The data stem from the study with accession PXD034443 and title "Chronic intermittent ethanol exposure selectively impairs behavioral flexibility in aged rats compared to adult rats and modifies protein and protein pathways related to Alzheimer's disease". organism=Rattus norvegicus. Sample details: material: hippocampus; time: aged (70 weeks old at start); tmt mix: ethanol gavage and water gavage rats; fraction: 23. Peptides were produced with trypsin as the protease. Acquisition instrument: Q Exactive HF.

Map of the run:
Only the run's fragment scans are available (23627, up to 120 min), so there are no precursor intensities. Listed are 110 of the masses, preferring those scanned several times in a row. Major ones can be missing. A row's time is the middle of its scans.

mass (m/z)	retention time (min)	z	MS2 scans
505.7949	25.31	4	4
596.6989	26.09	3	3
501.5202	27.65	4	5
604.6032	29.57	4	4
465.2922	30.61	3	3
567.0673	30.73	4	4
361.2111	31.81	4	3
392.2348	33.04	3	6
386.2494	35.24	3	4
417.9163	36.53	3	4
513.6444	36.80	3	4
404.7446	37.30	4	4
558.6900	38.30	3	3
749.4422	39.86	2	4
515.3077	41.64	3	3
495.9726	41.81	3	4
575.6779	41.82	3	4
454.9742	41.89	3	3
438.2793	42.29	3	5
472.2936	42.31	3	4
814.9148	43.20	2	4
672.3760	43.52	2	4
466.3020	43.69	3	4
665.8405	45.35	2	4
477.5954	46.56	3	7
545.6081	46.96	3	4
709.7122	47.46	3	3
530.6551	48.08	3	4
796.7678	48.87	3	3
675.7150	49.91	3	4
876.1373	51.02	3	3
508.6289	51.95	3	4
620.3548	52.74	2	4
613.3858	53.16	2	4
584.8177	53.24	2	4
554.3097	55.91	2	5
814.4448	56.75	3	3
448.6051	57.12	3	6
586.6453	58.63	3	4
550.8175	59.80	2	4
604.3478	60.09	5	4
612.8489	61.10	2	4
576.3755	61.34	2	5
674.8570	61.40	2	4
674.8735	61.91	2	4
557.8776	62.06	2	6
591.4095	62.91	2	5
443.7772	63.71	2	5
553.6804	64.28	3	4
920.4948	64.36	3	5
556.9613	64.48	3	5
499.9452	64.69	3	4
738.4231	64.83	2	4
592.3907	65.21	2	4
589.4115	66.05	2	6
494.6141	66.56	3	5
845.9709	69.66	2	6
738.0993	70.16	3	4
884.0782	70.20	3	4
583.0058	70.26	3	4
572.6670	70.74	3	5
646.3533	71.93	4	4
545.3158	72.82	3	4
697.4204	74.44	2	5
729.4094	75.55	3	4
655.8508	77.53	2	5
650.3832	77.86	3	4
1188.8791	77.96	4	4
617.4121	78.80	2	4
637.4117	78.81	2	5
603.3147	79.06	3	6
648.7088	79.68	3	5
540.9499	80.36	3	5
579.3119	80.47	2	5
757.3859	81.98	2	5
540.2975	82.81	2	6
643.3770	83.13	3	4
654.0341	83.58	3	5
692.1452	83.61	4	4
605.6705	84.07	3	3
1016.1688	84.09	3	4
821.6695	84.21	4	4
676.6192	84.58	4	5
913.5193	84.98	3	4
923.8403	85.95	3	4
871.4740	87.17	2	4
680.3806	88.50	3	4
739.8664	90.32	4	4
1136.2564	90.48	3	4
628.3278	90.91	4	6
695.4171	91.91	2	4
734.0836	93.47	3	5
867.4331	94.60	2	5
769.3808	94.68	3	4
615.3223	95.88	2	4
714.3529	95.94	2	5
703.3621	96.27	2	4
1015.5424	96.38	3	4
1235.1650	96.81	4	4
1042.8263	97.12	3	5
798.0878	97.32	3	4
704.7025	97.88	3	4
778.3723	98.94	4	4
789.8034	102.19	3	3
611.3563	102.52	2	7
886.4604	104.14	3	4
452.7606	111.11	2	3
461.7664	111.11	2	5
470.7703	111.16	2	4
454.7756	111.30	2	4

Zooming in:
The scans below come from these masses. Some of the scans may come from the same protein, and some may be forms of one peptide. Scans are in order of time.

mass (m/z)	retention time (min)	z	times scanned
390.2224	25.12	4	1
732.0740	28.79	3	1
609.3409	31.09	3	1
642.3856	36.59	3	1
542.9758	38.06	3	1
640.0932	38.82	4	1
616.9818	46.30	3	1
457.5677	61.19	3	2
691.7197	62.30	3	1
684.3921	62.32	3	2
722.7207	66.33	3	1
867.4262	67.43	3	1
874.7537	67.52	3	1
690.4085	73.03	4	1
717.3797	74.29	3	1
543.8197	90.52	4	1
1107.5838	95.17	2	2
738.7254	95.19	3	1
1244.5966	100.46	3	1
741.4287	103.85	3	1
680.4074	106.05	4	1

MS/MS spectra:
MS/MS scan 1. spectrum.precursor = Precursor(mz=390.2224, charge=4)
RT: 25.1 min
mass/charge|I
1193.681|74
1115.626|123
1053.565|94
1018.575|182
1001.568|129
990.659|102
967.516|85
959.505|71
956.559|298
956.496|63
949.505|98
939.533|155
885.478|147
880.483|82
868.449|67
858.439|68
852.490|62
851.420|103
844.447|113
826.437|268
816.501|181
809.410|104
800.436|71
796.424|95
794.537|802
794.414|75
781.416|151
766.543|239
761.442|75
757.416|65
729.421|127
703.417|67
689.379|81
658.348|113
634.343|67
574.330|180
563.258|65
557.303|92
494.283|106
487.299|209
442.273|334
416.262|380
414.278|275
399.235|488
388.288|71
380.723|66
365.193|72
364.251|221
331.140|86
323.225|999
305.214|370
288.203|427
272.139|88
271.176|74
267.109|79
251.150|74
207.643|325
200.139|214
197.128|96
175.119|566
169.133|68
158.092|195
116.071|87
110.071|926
Rank 1: [+304.2071]-NIHESVSAQIR
Confidence: very strong
Fragment assignments:
110.07	immonium H
158.09	y1-NH3+
175.12	y1+
271.18	y2-NH3+
288.20	y2+
305.21	whole tag
380.72	y7++
399.24	y3-NH3+
416.26	y3+
487.30	y4+
557.30	y5-NH3+
574.33	y5+
781.42	b4-NH3+
868.45	b5-NH3+
885.48	b5+
967.52	b6-NH3+
1053.57	b7-H2O+

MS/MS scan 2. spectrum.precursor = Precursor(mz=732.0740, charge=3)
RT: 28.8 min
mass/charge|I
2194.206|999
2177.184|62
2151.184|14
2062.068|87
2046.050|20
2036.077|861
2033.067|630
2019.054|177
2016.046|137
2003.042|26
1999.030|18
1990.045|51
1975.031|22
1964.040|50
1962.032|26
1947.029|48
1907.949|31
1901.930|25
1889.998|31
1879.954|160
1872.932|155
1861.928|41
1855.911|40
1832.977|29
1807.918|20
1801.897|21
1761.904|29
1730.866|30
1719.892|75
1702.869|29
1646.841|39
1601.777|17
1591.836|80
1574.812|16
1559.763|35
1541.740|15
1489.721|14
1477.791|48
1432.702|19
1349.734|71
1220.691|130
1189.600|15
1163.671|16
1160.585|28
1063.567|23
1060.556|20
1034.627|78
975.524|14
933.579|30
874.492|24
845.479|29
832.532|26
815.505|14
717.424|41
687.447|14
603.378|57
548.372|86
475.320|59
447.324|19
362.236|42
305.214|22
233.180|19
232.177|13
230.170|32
Rank 1: [+304.2071]-GIQNQEGETTGARPK[+304.2071]
Confidence: very strong
Fragment assignments:
305.21	whole tag
362.24	b1+
447.32	a2+
475.32	b2+
548.37	y2+
603.38	b3+
687.45	y3-NH3+
717.42	b4+
815.51	y5-NH3+
832.53	y5+
845.48	b5+
933.58	y6+
1034.63	y7+
1160.59	b8+
1163.67	y8+
1220.69	y9+
1349.73	y10+
1477.79	y11+
1574.81	y12-NH3+
1591.84	y12+
1646.84	b13+
1702.87	y13-NH3+
1719.89	y13+
1832.98	y14+
2194.21	parent+

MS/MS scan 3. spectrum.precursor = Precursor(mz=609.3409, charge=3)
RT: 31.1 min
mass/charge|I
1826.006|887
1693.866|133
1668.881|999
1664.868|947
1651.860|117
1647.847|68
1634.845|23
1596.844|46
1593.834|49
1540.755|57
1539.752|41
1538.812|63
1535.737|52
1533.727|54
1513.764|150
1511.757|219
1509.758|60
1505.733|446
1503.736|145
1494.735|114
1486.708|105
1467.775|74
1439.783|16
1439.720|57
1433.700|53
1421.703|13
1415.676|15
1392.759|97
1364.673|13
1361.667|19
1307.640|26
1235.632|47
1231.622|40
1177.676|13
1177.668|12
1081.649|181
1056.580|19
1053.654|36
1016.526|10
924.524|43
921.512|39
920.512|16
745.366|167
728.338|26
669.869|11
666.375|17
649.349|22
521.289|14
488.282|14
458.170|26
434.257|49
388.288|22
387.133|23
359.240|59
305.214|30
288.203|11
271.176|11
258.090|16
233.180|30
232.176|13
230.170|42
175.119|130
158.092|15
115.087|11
Rank 1: [+304.2071]-ESQK[+304.2071]PC[+57.0215]EALR
Confidence: very strong
Fragment assignments:
158.09	y1-NH3+
175.12	y1+
271.18	y2-NH3+
288.20	y2+
305.21	whole tag
359.24	y3+
434.26	b1+
488.28	y4+
521.29	b2+
649.35	b3+
669.87	b6++
728.34	y6-NH3+
745.37	y6+
1053.65	a4+
1081.65	b4+
1177.67	y7+
1392.76	y9+
1439.78	a7+
1467.78	b7+
1538.81	b8+
1826.01	parent+

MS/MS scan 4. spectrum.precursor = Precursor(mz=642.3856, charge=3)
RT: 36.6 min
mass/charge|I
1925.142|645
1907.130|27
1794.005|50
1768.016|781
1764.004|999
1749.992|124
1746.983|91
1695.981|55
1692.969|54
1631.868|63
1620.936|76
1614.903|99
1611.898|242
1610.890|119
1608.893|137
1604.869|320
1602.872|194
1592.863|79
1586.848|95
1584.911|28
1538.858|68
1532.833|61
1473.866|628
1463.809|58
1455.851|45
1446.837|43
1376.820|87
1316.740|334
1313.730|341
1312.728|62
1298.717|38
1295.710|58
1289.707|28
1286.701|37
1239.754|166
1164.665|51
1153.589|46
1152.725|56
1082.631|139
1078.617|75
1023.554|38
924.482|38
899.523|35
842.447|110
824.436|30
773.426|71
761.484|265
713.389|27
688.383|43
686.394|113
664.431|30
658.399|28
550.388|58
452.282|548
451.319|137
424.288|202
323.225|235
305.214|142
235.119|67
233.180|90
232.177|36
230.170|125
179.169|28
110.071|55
Rank 1: none found

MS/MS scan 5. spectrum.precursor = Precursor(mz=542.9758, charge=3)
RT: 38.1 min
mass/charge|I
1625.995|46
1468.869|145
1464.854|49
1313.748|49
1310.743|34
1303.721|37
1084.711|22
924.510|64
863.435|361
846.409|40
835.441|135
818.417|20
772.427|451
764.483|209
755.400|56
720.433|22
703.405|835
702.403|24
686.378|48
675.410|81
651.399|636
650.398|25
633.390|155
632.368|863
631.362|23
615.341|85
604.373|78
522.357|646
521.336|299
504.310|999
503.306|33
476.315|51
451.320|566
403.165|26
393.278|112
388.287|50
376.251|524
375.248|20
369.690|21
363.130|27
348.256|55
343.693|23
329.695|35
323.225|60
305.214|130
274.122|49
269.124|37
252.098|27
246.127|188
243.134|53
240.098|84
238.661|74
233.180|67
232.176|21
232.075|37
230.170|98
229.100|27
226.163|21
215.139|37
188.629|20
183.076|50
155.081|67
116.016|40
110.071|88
Rank 1: [+304.2071]-AQQAC[+57.0215]IEAK[+304.2071]
Confidence: very strong
Fragment assignments:
215.14	int. IE-CO
226.16	y1++
232.08	int. AC[+57.0215]
243.13	int. IE
246.13	int. C[+57.0215]I-CO
274.12	int. C[+57.0215]I
305.21	whole tag
348.26	a1+
376.25	b1+
403.17	int. C[+57.0215]IE
451.32	y1+
476.32	a2+
504.31	b2+
522.36	y2+
604.37	a3+
615.34	b3-NH3+
632.37	b3+
633.39	y3-H2O+
651.40	y3+
675.41	a4+
686.38	b4-NH3+
703.41	b4+
764.48	y4+
835.44	a5+
846.41	b5-NH3+
863.44	b5+
924.51	y5+

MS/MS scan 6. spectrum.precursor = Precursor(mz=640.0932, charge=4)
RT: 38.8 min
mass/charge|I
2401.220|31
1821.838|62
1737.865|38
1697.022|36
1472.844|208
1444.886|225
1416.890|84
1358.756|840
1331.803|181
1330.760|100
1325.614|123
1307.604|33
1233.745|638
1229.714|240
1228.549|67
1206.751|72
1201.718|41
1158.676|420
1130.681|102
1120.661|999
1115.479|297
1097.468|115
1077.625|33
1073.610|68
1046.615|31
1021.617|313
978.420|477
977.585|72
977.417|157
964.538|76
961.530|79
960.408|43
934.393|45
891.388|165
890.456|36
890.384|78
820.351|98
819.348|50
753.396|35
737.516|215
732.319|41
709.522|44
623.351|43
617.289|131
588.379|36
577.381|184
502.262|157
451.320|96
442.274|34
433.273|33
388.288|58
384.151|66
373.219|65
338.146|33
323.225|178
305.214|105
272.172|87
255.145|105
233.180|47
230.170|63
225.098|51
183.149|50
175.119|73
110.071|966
Rank 1: [+304.2071]-K[+304.2071]PGGGDLPLHSASDDETPR
Confidence: very strong
Fragment assignments:
110.07	immonium H
175.12	y1+
225.10	int. HS
255.15	y2-NH3+
272.17	y2+
305.21	whole tag
373.22	y3+
384.15	int. PGGGD
502.26	y4+
617.29	y5+
709.52	a1+
732.32	y6+
737.52	b1+
819.35	y7+
890.38	y8+
977.42	y9+
1120.66	b6+
1233.75	b7+

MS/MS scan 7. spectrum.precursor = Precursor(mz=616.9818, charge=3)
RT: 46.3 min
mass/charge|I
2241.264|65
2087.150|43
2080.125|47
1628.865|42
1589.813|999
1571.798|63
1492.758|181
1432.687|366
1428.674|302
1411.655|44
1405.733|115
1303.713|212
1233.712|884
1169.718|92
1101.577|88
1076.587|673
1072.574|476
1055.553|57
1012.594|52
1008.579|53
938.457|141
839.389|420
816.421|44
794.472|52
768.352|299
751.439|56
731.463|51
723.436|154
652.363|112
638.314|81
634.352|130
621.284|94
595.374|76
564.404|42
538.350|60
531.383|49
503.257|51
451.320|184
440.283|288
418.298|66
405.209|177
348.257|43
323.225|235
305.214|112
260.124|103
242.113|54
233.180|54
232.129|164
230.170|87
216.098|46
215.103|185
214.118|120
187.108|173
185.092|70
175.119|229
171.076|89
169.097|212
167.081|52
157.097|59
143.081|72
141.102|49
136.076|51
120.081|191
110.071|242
Rank 1: unknown

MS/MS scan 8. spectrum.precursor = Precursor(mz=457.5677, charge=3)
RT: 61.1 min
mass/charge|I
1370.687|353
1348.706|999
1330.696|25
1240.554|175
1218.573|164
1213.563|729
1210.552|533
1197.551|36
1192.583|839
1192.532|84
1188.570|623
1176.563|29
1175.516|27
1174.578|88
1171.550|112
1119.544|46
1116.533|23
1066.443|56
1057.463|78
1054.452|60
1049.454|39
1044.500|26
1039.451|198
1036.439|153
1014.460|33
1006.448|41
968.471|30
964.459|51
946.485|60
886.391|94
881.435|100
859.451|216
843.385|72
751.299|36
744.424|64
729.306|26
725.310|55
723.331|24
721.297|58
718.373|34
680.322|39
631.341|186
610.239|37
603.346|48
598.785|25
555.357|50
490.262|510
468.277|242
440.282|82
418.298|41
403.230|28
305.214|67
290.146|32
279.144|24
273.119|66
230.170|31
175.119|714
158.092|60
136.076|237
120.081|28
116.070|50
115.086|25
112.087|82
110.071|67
Rank 1: [+304.2071]-YYLDSLDR + a sodium ion in place of a proton (+21.982 Da) (site open)
Confidence: strong
Fragment assignments:
112.09	immonium R-NH3
136.08	immonium Y
158.09	y1-NH3+
175.12	y1+
273.12	y2-NH3+
290.15	y2+
305.21	whole tag
403.23	y3+
440.28	a1+
468.28	b1+
490.26	y4+
603.35	a2+
610.24	y5-NH3+
631.34	b2+
723.33	y6-NH3+
744.42	b3+
881.44	b4+
886.39	y7-NH3+
968.47	b5+
1370.69	parent+

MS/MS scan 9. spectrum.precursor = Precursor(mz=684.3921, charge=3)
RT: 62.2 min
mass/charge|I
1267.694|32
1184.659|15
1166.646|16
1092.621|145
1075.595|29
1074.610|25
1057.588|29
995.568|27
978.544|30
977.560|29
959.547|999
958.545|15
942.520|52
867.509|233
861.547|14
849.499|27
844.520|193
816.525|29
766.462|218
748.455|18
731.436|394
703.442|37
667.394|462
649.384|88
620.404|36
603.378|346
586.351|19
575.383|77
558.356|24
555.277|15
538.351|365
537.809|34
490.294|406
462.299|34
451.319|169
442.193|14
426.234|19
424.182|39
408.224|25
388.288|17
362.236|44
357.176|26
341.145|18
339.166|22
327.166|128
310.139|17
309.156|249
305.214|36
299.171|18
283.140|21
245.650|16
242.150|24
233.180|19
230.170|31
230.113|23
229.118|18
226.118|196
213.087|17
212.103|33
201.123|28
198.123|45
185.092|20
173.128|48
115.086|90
Rank 1: [+304.2071]-GQIQLDPQTVESK[+304.2071]
Confidence: very strong
Fragment assignments:
173.13	int. TV-CO
185.09	int. DP-CO
198.12	int. PQ-CO
201.12	int. TV
212.10	int. QT-H2O
213.09	int. DP
226.12	int. PQ
229.12	int. LD
230.11	int. QT
242.15	int. QI
305.21	whole tag
309.16	int. PQT-H2O
327.17	int. PQT
341.15	int. DPQ
357.18	int. QLD
362.24	b1+
426.23	int. PQTV
442.19	int. DPQT
451.32	y1+
462.30	a2+
490.29	b2+
537.81	y7-H2O++
538.35	y2+
555.28	int. PQTVE
575.38	a3+
586.35	b3-NH3+
603.38	b3+
649.38	y3-H2O+
667.39	y3+
703.44	a4+
731.44	b4+
748.46	y4-H2O+
766.46	y4+
816.53	a5+
844.52	b5+
849.50	y5-H2O+
867.51	y5+
942.52	b6-NH3+
959.55	b6+
977.56	y6-H2O+
978.54	y6-NH3+
995.57	y6+
1074.61	y7-H2O+
1075.60	y7-NH3+
1092.62	y7+
1166.65	b8-H2O+
1184.66	b8+
1267.69	b9-H2O+

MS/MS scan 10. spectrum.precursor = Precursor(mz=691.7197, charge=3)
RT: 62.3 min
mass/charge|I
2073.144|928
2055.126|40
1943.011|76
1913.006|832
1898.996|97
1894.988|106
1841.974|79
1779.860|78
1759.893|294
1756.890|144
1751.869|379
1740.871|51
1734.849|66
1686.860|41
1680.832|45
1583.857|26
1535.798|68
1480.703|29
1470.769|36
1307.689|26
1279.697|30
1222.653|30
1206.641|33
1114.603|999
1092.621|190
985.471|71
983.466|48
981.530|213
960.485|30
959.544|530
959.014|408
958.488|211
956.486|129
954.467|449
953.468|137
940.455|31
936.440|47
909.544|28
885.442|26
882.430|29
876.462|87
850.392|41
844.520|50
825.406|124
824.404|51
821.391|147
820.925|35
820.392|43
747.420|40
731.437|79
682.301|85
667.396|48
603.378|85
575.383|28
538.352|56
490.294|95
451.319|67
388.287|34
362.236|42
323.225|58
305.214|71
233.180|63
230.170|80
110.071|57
Rank 1: [+304.2071]-GQIQLDPQTVESK[+304.2071] with a sodium ion in place of a proton (+21.982 Da) (unlocalised)
Confidence: weak
Fragment assignments:
305.21	whole tag
362.24	b1+
451.32	y1+
490.29	b2+
538.35	y2+
575.38	a3+
603.38	b3+
667.40	y3+
731.44	b4+
844.52	b5+
981.53	b6+
1092.62	y7+
1206.64	b8+
1279.70	a9+
1307.69	b9+
1470.77	y10+
1535.80	b11+
1583.86	y11+
2073.14	parent+

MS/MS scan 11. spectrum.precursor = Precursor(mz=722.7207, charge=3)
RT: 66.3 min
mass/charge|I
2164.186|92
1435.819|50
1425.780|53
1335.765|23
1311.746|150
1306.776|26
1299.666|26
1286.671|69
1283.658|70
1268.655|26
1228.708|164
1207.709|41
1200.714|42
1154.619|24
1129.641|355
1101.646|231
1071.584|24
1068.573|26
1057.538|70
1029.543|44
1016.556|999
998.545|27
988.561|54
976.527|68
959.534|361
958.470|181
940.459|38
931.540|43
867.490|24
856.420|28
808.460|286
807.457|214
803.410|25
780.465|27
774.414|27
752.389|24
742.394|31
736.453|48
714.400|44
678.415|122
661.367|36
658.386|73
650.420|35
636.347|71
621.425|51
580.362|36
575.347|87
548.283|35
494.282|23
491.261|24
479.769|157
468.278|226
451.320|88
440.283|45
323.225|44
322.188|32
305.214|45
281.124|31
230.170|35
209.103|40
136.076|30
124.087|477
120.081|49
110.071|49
Rank 1: [+304.2071]-NWHTDVIEMN[+0.9840]GIK[+304.2071]
Confidence: strong
Fragment assignments:
110.07	immonium H
305.21	whole tag
451.32	y1+
621.43	y3+
714.40	a3+
736.45	y4+
742.39	b3+
867.49	y5+
940.46	b5-H2O+
958.47	b5+
1029.54	a6+
1057.54	b6+
1299.67	b8+

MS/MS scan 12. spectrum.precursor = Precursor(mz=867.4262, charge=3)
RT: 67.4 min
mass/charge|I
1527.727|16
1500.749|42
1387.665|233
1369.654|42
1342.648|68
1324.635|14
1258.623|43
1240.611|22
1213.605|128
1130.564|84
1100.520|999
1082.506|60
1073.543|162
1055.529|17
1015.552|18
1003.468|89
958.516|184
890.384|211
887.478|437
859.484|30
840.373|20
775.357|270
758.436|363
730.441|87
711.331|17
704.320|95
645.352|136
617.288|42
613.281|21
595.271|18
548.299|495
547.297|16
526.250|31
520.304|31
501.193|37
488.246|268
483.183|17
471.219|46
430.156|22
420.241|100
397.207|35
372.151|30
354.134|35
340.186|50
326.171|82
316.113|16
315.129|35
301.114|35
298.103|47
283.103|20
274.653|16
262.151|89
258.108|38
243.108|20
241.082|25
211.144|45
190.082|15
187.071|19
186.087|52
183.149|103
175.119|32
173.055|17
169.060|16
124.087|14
Rank 1: [+304.2071]-DQPLEADGQELPLDASEPESR
Confidence: very strong
Fragment assignments:
173.06	int. DG
175.12	y1+
183.15	int. PL-CO
186.09	int. GQ
187.07	int. AD
211.14	int. PL
258.11	int. QE
262.15	y2+
298.10	int. EAD-H2O
301.11	int. DGQ
315.13	int. GQE
316.11	int. EAD
326.17	int. PLD
340.19	int. PLE
372.15	int. ADGQ
397.21	int. PLDA
420.24	b1+
430.16	int. DGQE
471.22	y4-NH3+
488.25	y4+
520.30	a2+
526.25	int. PLEAD
548.30	b2+
613.28	int. PLDASE
617.29	y5+
645.35	b3+
704.32	y6+
730.44	a4+
758.44	b4+
775.36	y7+
859.48	a5+
887.48	b5+
890.38	y8+
958.52	b6+
1003.47	y9+
1055.53	b7-H2O+
1073.54	b7+
1082.51	y10-H2O+
1100.52	y10+
1130.56	b8+
1213.61	y11+
1240.61	b9-H2O+
1258.62	b9+
1324.64	y12-H2O+
1342.65	y12+
1369.65	b10-H2O+
1387.67	b10+
1500.75	b11+
1527.73	y14+

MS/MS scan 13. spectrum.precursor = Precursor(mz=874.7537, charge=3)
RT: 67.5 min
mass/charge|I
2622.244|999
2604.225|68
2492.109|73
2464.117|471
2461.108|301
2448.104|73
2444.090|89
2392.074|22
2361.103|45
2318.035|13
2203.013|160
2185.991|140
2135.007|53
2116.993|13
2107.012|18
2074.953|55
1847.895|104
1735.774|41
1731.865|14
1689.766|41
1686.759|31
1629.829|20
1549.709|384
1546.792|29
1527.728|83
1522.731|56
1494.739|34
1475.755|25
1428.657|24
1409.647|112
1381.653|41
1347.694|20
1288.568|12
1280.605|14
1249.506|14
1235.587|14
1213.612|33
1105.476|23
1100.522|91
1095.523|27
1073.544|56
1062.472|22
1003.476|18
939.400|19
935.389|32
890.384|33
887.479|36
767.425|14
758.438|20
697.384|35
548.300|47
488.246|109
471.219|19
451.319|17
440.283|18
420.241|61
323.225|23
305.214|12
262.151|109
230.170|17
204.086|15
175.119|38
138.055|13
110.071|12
Against scan 12, the neutral mass is about 21.98 Da heavier. The peaks in common include that scan's y1+, y2+, y4+, y8+, y9+, y10+, y11+ and y14+. Moved by the same mass: scan 12's b7+ to 1095.52, b9+ to 1280.61, b10+ to 1409.65, b11+ to 1522.73.
Rank 1: [+304.2071]-DQPLEADGQELPLDASEPESR plus a sodium ion in place of a proton (+21.982 Da), site not determined
Confidence: strong
Fragment assignments:
175.12	y1+
262.15	y2+
305.21	whole tag
420.24	b1+
471.22	y4-NH3+
488.25	y4+
548.30	b2+
758.44	b4+
887.48	b5+
890.38	y8+
1003.48	y9+
1095.52	b7+
1100.52	y10+
1213.61	y11+
1280.61	b9+
1381.65	a10+
1409.65	b10+
1494.74	a11+
1522.73	b11+
1527.73	y14+
1735.77	y16+
1847.90	b14+
2074.95	y19+
2107.01	a17+
2116.99	b17-H2O+
2135.01	b17+
2185.99	y20-NH3+
2203.01	y20+
2361.10	b19+
2622.24	parent+

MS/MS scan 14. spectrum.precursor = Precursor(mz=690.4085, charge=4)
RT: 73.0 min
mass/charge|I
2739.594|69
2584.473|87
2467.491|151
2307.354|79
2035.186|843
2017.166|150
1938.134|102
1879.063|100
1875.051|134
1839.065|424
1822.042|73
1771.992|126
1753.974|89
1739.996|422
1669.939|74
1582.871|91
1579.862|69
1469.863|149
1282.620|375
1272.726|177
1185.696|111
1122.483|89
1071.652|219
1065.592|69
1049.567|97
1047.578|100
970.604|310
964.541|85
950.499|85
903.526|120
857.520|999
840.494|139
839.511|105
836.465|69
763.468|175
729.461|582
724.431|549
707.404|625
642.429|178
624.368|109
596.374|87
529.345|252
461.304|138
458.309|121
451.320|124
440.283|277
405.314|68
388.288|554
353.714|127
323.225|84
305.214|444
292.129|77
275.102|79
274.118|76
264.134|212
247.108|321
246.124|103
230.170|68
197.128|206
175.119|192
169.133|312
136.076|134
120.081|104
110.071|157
Rank 1: [+304.2071]-QYK[+304.2071]PVVYSNTIQSLAAIVR
Confidence: very strong
Fragment assignments:
136.08	immonium Y
175.12	y1+
305.21	whole tag
458.31	y4+
529.35	y5+
642.43	y6+
729.46	y7+
839.51	y8-H2O+
840.49	y8-NH3+
857.52	y8+
970.60	y9+
1071.65	y10+
1185.70	y11+
1272.73	y12+
1469.86	b7-NH3+
1771.99	b10-NH3+

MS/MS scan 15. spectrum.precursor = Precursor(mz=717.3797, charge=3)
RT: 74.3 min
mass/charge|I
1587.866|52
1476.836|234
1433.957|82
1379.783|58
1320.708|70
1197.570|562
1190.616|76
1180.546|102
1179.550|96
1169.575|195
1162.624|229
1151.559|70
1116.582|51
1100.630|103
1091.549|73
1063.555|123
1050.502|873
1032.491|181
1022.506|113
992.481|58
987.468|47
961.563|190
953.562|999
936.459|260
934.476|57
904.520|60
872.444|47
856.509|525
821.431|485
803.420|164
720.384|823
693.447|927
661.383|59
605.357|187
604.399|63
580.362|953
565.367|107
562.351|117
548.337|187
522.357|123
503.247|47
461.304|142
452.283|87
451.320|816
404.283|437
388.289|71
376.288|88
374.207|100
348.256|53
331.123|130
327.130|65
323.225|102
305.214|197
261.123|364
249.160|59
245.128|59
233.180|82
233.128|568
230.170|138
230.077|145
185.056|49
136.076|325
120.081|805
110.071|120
Rank 1: unidentified

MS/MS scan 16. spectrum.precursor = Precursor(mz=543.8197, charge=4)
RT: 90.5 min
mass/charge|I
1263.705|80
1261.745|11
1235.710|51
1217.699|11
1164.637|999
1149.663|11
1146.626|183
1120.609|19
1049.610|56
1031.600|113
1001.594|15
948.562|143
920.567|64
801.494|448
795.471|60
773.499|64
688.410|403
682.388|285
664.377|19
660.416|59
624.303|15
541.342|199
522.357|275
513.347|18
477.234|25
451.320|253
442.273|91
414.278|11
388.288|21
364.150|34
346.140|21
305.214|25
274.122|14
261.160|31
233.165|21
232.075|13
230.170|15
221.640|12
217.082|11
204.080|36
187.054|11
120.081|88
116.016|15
Rank 1: [+304.2071]-HVFLFTDVLLC[+57.0215]AK[+304.2071] picked at isotope +1
Confidence: very strong
Fragment assignments:
120.08	immonium F
204.08	int. C[+57.0215]A-CO
217.08	int. TD
221.64	b1++
232.08	int. C[+57.0215]A
233.17	int. FL-CO
261.16	int. FL
274.12	int. LC[+57.0215]
305.21	whole tag
346.14	int. FTD-H2O
364.15	int. FTD
414.28	a1+
442.27	b1+
451.32	y1+
477.23	int. LFTD
513.35	a2+
522.36	y2+
541.34	b2+
660.42	a3+
664.38	y3-H2O+
682.39	y3+
688.41	b3+
773.50	a4+
795.47	y4+
801.49	b4+
920.57	a5+
948.56	b5+
1031.60	b6-H2O+
1049.61	b6+
1146.63	b7-H2O+
1164.64	b7+
1235.71	a8+
1263.71	b8+

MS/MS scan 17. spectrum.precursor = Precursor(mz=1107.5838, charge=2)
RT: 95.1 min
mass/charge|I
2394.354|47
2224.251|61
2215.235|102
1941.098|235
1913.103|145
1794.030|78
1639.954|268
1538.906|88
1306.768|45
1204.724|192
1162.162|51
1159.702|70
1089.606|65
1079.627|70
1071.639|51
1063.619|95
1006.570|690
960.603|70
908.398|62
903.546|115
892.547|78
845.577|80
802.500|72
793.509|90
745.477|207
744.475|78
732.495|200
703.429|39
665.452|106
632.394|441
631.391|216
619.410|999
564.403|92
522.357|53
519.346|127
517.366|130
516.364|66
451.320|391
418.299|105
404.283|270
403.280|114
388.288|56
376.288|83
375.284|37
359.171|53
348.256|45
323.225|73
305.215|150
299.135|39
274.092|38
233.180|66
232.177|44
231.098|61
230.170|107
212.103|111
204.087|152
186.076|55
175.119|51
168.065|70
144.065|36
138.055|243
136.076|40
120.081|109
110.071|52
Rank 1: TETDFSNLFAQDLLPAK[+304.2071]
Confidence: very strong
Fragment assignments:
120.08	immonium F
231.10	b2+
305.22	whole tag
451.32	y1+
522.36	y2+
619.41	y3+
732.50	y4+
845.58	y5+
908.40	b8+
960.60	y6+
1071.64	y7-NH3+
1159.70	y8+
1306.77	y9+

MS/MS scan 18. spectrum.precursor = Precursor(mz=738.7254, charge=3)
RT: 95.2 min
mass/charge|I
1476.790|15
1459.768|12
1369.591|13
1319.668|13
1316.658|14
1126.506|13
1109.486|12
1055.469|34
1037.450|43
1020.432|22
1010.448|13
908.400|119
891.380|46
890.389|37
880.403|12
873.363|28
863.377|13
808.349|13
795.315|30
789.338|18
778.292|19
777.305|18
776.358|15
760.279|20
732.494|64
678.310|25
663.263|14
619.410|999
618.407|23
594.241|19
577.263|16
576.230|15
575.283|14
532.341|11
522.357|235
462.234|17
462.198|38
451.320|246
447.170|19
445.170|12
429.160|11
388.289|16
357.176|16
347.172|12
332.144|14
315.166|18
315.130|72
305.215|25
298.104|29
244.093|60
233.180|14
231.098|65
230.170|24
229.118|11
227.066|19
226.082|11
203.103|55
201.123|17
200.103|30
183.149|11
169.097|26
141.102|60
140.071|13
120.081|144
Same neutral mass as scan 17, in a different charge state and at about the same time. The peaks in common include that scan's b2+, b8+, y1+, y2+, y3+ and y4+.
Rank 1: TETDFSNLFAQDLLPAK[+304.2071]
Confidence: very strong
Fragment assignments:
120.08	immonium F
141.10	int. PA-CO
169.10	int. PA
200.10	int. AQ
201.12	int. DL-CO
203.10	a2+
229.12	int. DL
231.10	b2+
244.09	int. QD
305.22	whole tag
315.13	int. AQD
315.17	int. SNL
332.14	b3+
347.17	int. FAQ
357.18	int. QDL
429.16	b4-H2O+
447.17	b4+
451.32	y1+
462.20	int. FAQD
462.23	int. FSNL
522.36	y2+
576.23	b5-H2O+
594.24	b5+
619.41	y3+
663.26	b6-H2O+
732.49	y4+
777.31	b7-H2O+
778.29	b7-NH3+
795.32	b7+
880.40	a8+
890.39	b8-H2O+
891.38	b8-NH3+
908.40	b8+
1037.45	b9-H2O+
1055.47	b9+
1109.49	b10-NH3+
1126.51	b10+
1369.59	b12+

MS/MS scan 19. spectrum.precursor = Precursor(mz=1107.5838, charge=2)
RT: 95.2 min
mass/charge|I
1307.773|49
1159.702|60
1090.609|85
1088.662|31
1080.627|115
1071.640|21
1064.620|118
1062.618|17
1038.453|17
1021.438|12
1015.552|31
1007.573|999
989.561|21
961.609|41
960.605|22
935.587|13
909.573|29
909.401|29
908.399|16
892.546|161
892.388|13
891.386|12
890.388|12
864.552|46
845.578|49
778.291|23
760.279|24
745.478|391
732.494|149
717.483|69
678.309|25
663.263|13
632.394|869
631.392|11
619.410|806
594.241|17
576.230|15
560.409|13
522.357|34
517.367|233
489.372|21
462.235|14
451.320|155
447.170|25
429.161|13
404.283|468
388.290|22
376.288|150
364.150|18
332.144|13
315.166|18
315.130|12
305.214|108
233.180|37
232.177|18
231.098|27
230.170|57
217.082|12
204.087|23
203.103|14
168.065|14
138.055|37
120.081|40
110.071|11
The same precursor as scan 17 and at about the same time. Shared peaks include scan 17's b8+, y1+, y2+, y3+, y4+, y5+, y6+ and y8+.
Rank 1: TETDFSNLFAQDLLPAK[+304.2071]
Confidence: very strong
Fragment assignments:
120.08	immonium F
203.10	a2+
231.10	b2+
305.21	whole tag
315.13	int. AQD
315.17	int. SNL
332.14	b3+
364.15	int. TDF
429.16	b4-H2O+
447.17	b4+
451.32	y1+
462.24	int. FSNL
522.36	y2+
576.23	b5-H2O+
594.24	b5+
619.41	y3+
663.26	b6-H2O+
732.49	y4+
778.29	b7-NH3+
845.58	y5+
890.39	b8-H2O+
891.39	b8-H2O+ 13C
892.39	b8-H2O+ 13C2
908.40	b8+
960.61	y6+
1071.64	y7-NH3+
1088.66	y7+
1159.70	y8+

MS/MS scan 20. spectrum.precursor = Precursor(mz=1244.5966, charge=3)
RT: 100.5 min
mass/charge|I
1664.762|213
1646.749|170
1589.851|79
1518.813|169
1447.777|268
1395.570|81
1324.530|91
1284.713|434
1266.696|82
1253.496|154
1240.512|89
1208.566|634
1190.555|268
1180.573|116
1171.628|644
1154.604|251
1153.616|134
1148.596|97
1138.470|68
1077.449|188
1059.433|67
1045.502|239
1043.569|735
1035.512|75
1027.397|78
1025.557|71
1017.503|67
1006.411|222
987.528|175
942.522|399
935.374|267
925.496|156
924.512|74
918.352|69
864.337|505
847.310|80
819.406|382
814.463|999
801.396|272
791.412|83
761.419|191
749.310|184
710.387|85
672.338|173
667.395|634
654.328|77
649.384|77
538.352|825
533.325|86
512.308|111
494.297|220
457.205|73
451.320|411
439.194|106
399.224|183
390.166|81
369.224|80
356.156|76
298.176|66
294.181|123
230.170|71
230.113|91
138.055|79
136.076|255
Rank 1: SPLTIC[+57.0215]FPEYPGSNTYEDAAAYIQTQFESK[+304.2071]
Confidence: very strong
Fragment assignments:
136.08	immonium Y
230.11	int. QT
298.18	b3+
356.16	int. PGSN
390.17	int. PEY
399.22	b4+
451.32	y1+
457.21	int. PGSNT
494.30	b5-H2O+
512.31	b5+
538.35	y2+
649.38	y3-H2O+
654.33	b6-H2O+
667.40	y3+
672.34	b6+
791.41	a7+
801.40	b7-H2O+
814.46	y4+
819.41	b7+
924.51	y5-H2O+
925.50	y5-NH3+
942.52	y5+
1017.50	a9+
1025.56	y6-H2O+
1043.57	y6+
1045.50	b9+
1153.62	y7-H2O+
1154.60	y7-NH3+
1171.63	y7+
1180.57	a10+
1190.56	b10-H2O+
1208.57	b10+
1266.70	y8-H2O+
1284.71	y8+
1447.78	y9+
1518.81	y10+
1589.85	y11+
1646.75	b15-H2O+
1664.76	b15+

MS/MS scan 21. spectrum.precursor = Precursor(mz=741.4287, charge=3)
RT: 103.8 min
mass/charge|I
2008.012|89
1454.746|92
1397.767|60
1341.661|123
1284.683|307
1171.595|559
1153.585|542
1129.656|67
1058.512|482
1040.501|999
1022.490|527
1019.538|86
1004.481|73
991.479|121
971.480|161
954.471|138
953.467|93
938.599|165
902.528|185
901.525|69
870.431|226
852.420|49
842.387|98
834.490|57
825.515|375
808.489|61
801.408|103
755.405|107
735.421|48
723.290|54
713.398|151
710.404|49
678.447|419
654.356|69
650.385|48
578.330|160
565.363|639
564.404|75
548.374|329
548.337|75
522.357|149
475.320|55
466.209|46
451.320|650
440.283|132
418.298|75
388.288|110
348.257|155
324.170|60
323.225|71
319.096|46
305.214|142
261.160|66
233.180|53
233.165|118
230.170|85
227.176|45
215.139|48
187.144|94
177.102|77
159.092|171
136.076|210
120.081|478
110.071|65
Rank 1: [+304.2071]-W[+15.9949]FTDTSIILFLNK[+304.2071]
Confidence: moderate
Fragment assignments:
120.08	immonium F
159.09	immonium W
227.18	int. II
233.17	int. LF-CO
261.16	int. LF
305.21	whole tag
451.32	y1+
548.34	y2-NH3+
565.36	y2+
654.36	b2+
678.45	y3+
735.42	parent-H2O+++
755.41	b3+
808.49	y4-NH3+
825.52	y4+
852.42	b4-H2O+
870.43	b4+
938.60	y5+
953.47	b5-H2O+
971.48	b5+
1040.50	b6-H2O+
1058.51	b6+
1153.59	b7-H2O+
1171.60	b7+
1284.68	b8+
1397.77	b9+

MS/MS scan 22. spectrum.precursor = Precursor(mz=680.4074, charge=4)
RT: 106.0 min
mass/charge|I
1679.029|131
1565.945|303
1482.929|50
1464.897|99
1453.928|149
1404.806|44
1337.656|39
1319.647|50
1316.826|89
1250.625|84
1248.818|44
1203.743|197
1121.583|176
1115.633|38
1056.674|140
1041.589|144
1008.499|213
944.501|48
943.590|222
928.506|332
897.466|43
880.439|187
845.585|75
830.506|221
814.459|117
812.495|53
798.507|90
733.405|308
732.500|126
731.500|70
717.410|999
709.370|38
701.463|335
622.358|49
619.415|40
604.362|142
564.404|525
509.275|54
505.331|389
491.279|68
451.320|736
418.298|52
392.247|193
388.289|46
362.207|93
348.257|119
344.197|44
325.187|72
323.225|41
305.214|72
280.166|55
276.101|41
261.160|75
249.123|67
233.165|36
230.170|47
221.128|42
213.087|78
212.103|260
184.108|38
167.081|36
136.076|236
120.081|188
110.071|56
Rank 1: [+304.2071]-SLPDPNLITFLFLLEHLK[+304.2071]
Confidence: very strong
Fragment assignments:
110.07	immonium H
120.08	immonium F
184.11	int. PN-CO
212.10	int. PN
213.09	int. PD
221.13	int. TF-CO
233.17	int. FL-CO
249.12	int. TF
261.16	int. FL
305.21	whole tag
325.19	int. PNL
344.20	int. ITF-H2O
362.21	int. ITF
392.25	b1+
451.32	y1+
505.33	b2+
509.28	int. TFLF
564.40	y2+
701.46	y3+
717.41	b4+
812.50	y4-H2O+
814.46	b5+
830.51	y4+
928.51	b6+
943.59	y5+
1041.59	b7+
1056.67	y6+
1203.74	y7+
1316.83	y8+

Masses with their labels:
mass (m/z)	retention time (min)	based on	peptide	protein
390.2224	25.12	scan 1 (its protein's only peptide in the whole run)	[+304.2071]-NIHESVSAQIR	Camk1d (rests on one peptide)
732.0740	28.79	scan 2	[+304.2071]-GIQNQEGETTGARPK[+304.2071]	Btbd8
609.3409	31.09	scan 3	[+304.2071]-ESQK[+304.2071]PC[+57.0215]EALR	Camkk2
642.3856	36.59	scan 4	no label	-
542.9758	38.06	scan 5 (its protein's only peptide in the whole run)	[+304.2071]-AQQAC[+57.0215]IEAK[+304.2071]	Stub1 (rests on one peptide)
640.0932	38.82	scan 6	[+304.2071]-K[+304.2071]PGGGDLPLHSASDDETPR	Btbd8
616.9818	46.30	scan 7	no label	-
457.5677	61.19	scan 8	[+304.2071]-YYLDSLDR + a sodium ion in place of a proton (+21.982 Da) (site open)	Gnao1
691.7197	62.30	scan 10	[+304.2071]-GQIQLDPQTVESK[+304.2071], carrying a sodium ion in place of a proton (+21.982 Da) at an undetermined site (only a guess)	Abr, if the peptide is right
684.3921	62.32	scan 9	[+304.2071]-GQIQLDPQTVESK[+304.2071]	Abr
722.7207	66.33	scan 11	[+304.2071]-NWHTDVIEMN[+0.9840]GIK[+304.2071]	Abr
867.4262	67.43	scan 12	[+304.2071]-DQPLEADGQELPLDASEPESR	Camkk2
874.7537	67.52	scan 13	[+304.2071]-DQPLEADGQELPLDASEPESR with a sodium ion in place of a proton (+21.982 Da); the site is not settled	Camkk2
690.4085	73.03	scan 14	[+304.2071]-QYK[+304.2071]PVVYSNTIQSLAAIVR	Gnao1
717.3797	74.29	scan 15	no label	-
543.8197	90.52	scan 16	[+304.2071]-HVFLFTDVLLC[+57.0215]AK[+304.2071] picked at isotope +1	Abr
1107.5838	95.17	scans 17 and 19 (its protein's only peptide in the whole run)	TETDFSNLFAQDLLPAK[+304.2071]	Gad1 (rests on one peptide)
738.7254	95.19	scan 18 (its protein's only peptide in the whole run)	TETDFSNLFAQDLLPAK[+304.2071]	Gad1 (rests on one peptide)
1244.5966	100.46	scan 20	SPLTIC[+57.0215]FPEYPGSNTYEDAAAYIQTQFESK[+304.2071]	Gnao1
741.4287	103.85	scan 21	[+304.2071]-W[+15.9949]FTDTSIILFLNK[+304.2071] (uncertain)	a variant or close relative of Gnao1, if the peptide is right
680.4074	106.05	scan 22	[+304.2071]-SLPDPNLITFLFLLEHLK[+304.2071]	Abr

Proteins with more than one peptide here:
- Scans 2 and 6: 2 peptides of BTB/POZ domain-containing protein 8 (Btbd8, D4A0X3). These scans cover residues 668-682 and 1283-1301 of its 1749 residues.
- Scans 3, 12 and 13: 2 peptides of Calcium/calmodulin-dependent protein kinase kinase 2 (Camkk2, O88831). These scans cover residues 28-37 and 70-90 of its 587 residues.
- Scans 8, 14 and 20: 3 peptides of Guanine nucleotide-binding protein G(o) subunit alpha (Gnao1, P59215). These scans cover residues 68-86, 155-162 and 282-311 of its 354 residues. Scan 21 may belong here too.
- Scans 9, 11, 16 and 22: 4 peptides of Active breakpoint cluster region-related protein (Abr, A0A0G2JTR4). These scans cover residues 320-332, 594-619 and 763-780 of its 859 residues. Scan 10 may belong here too.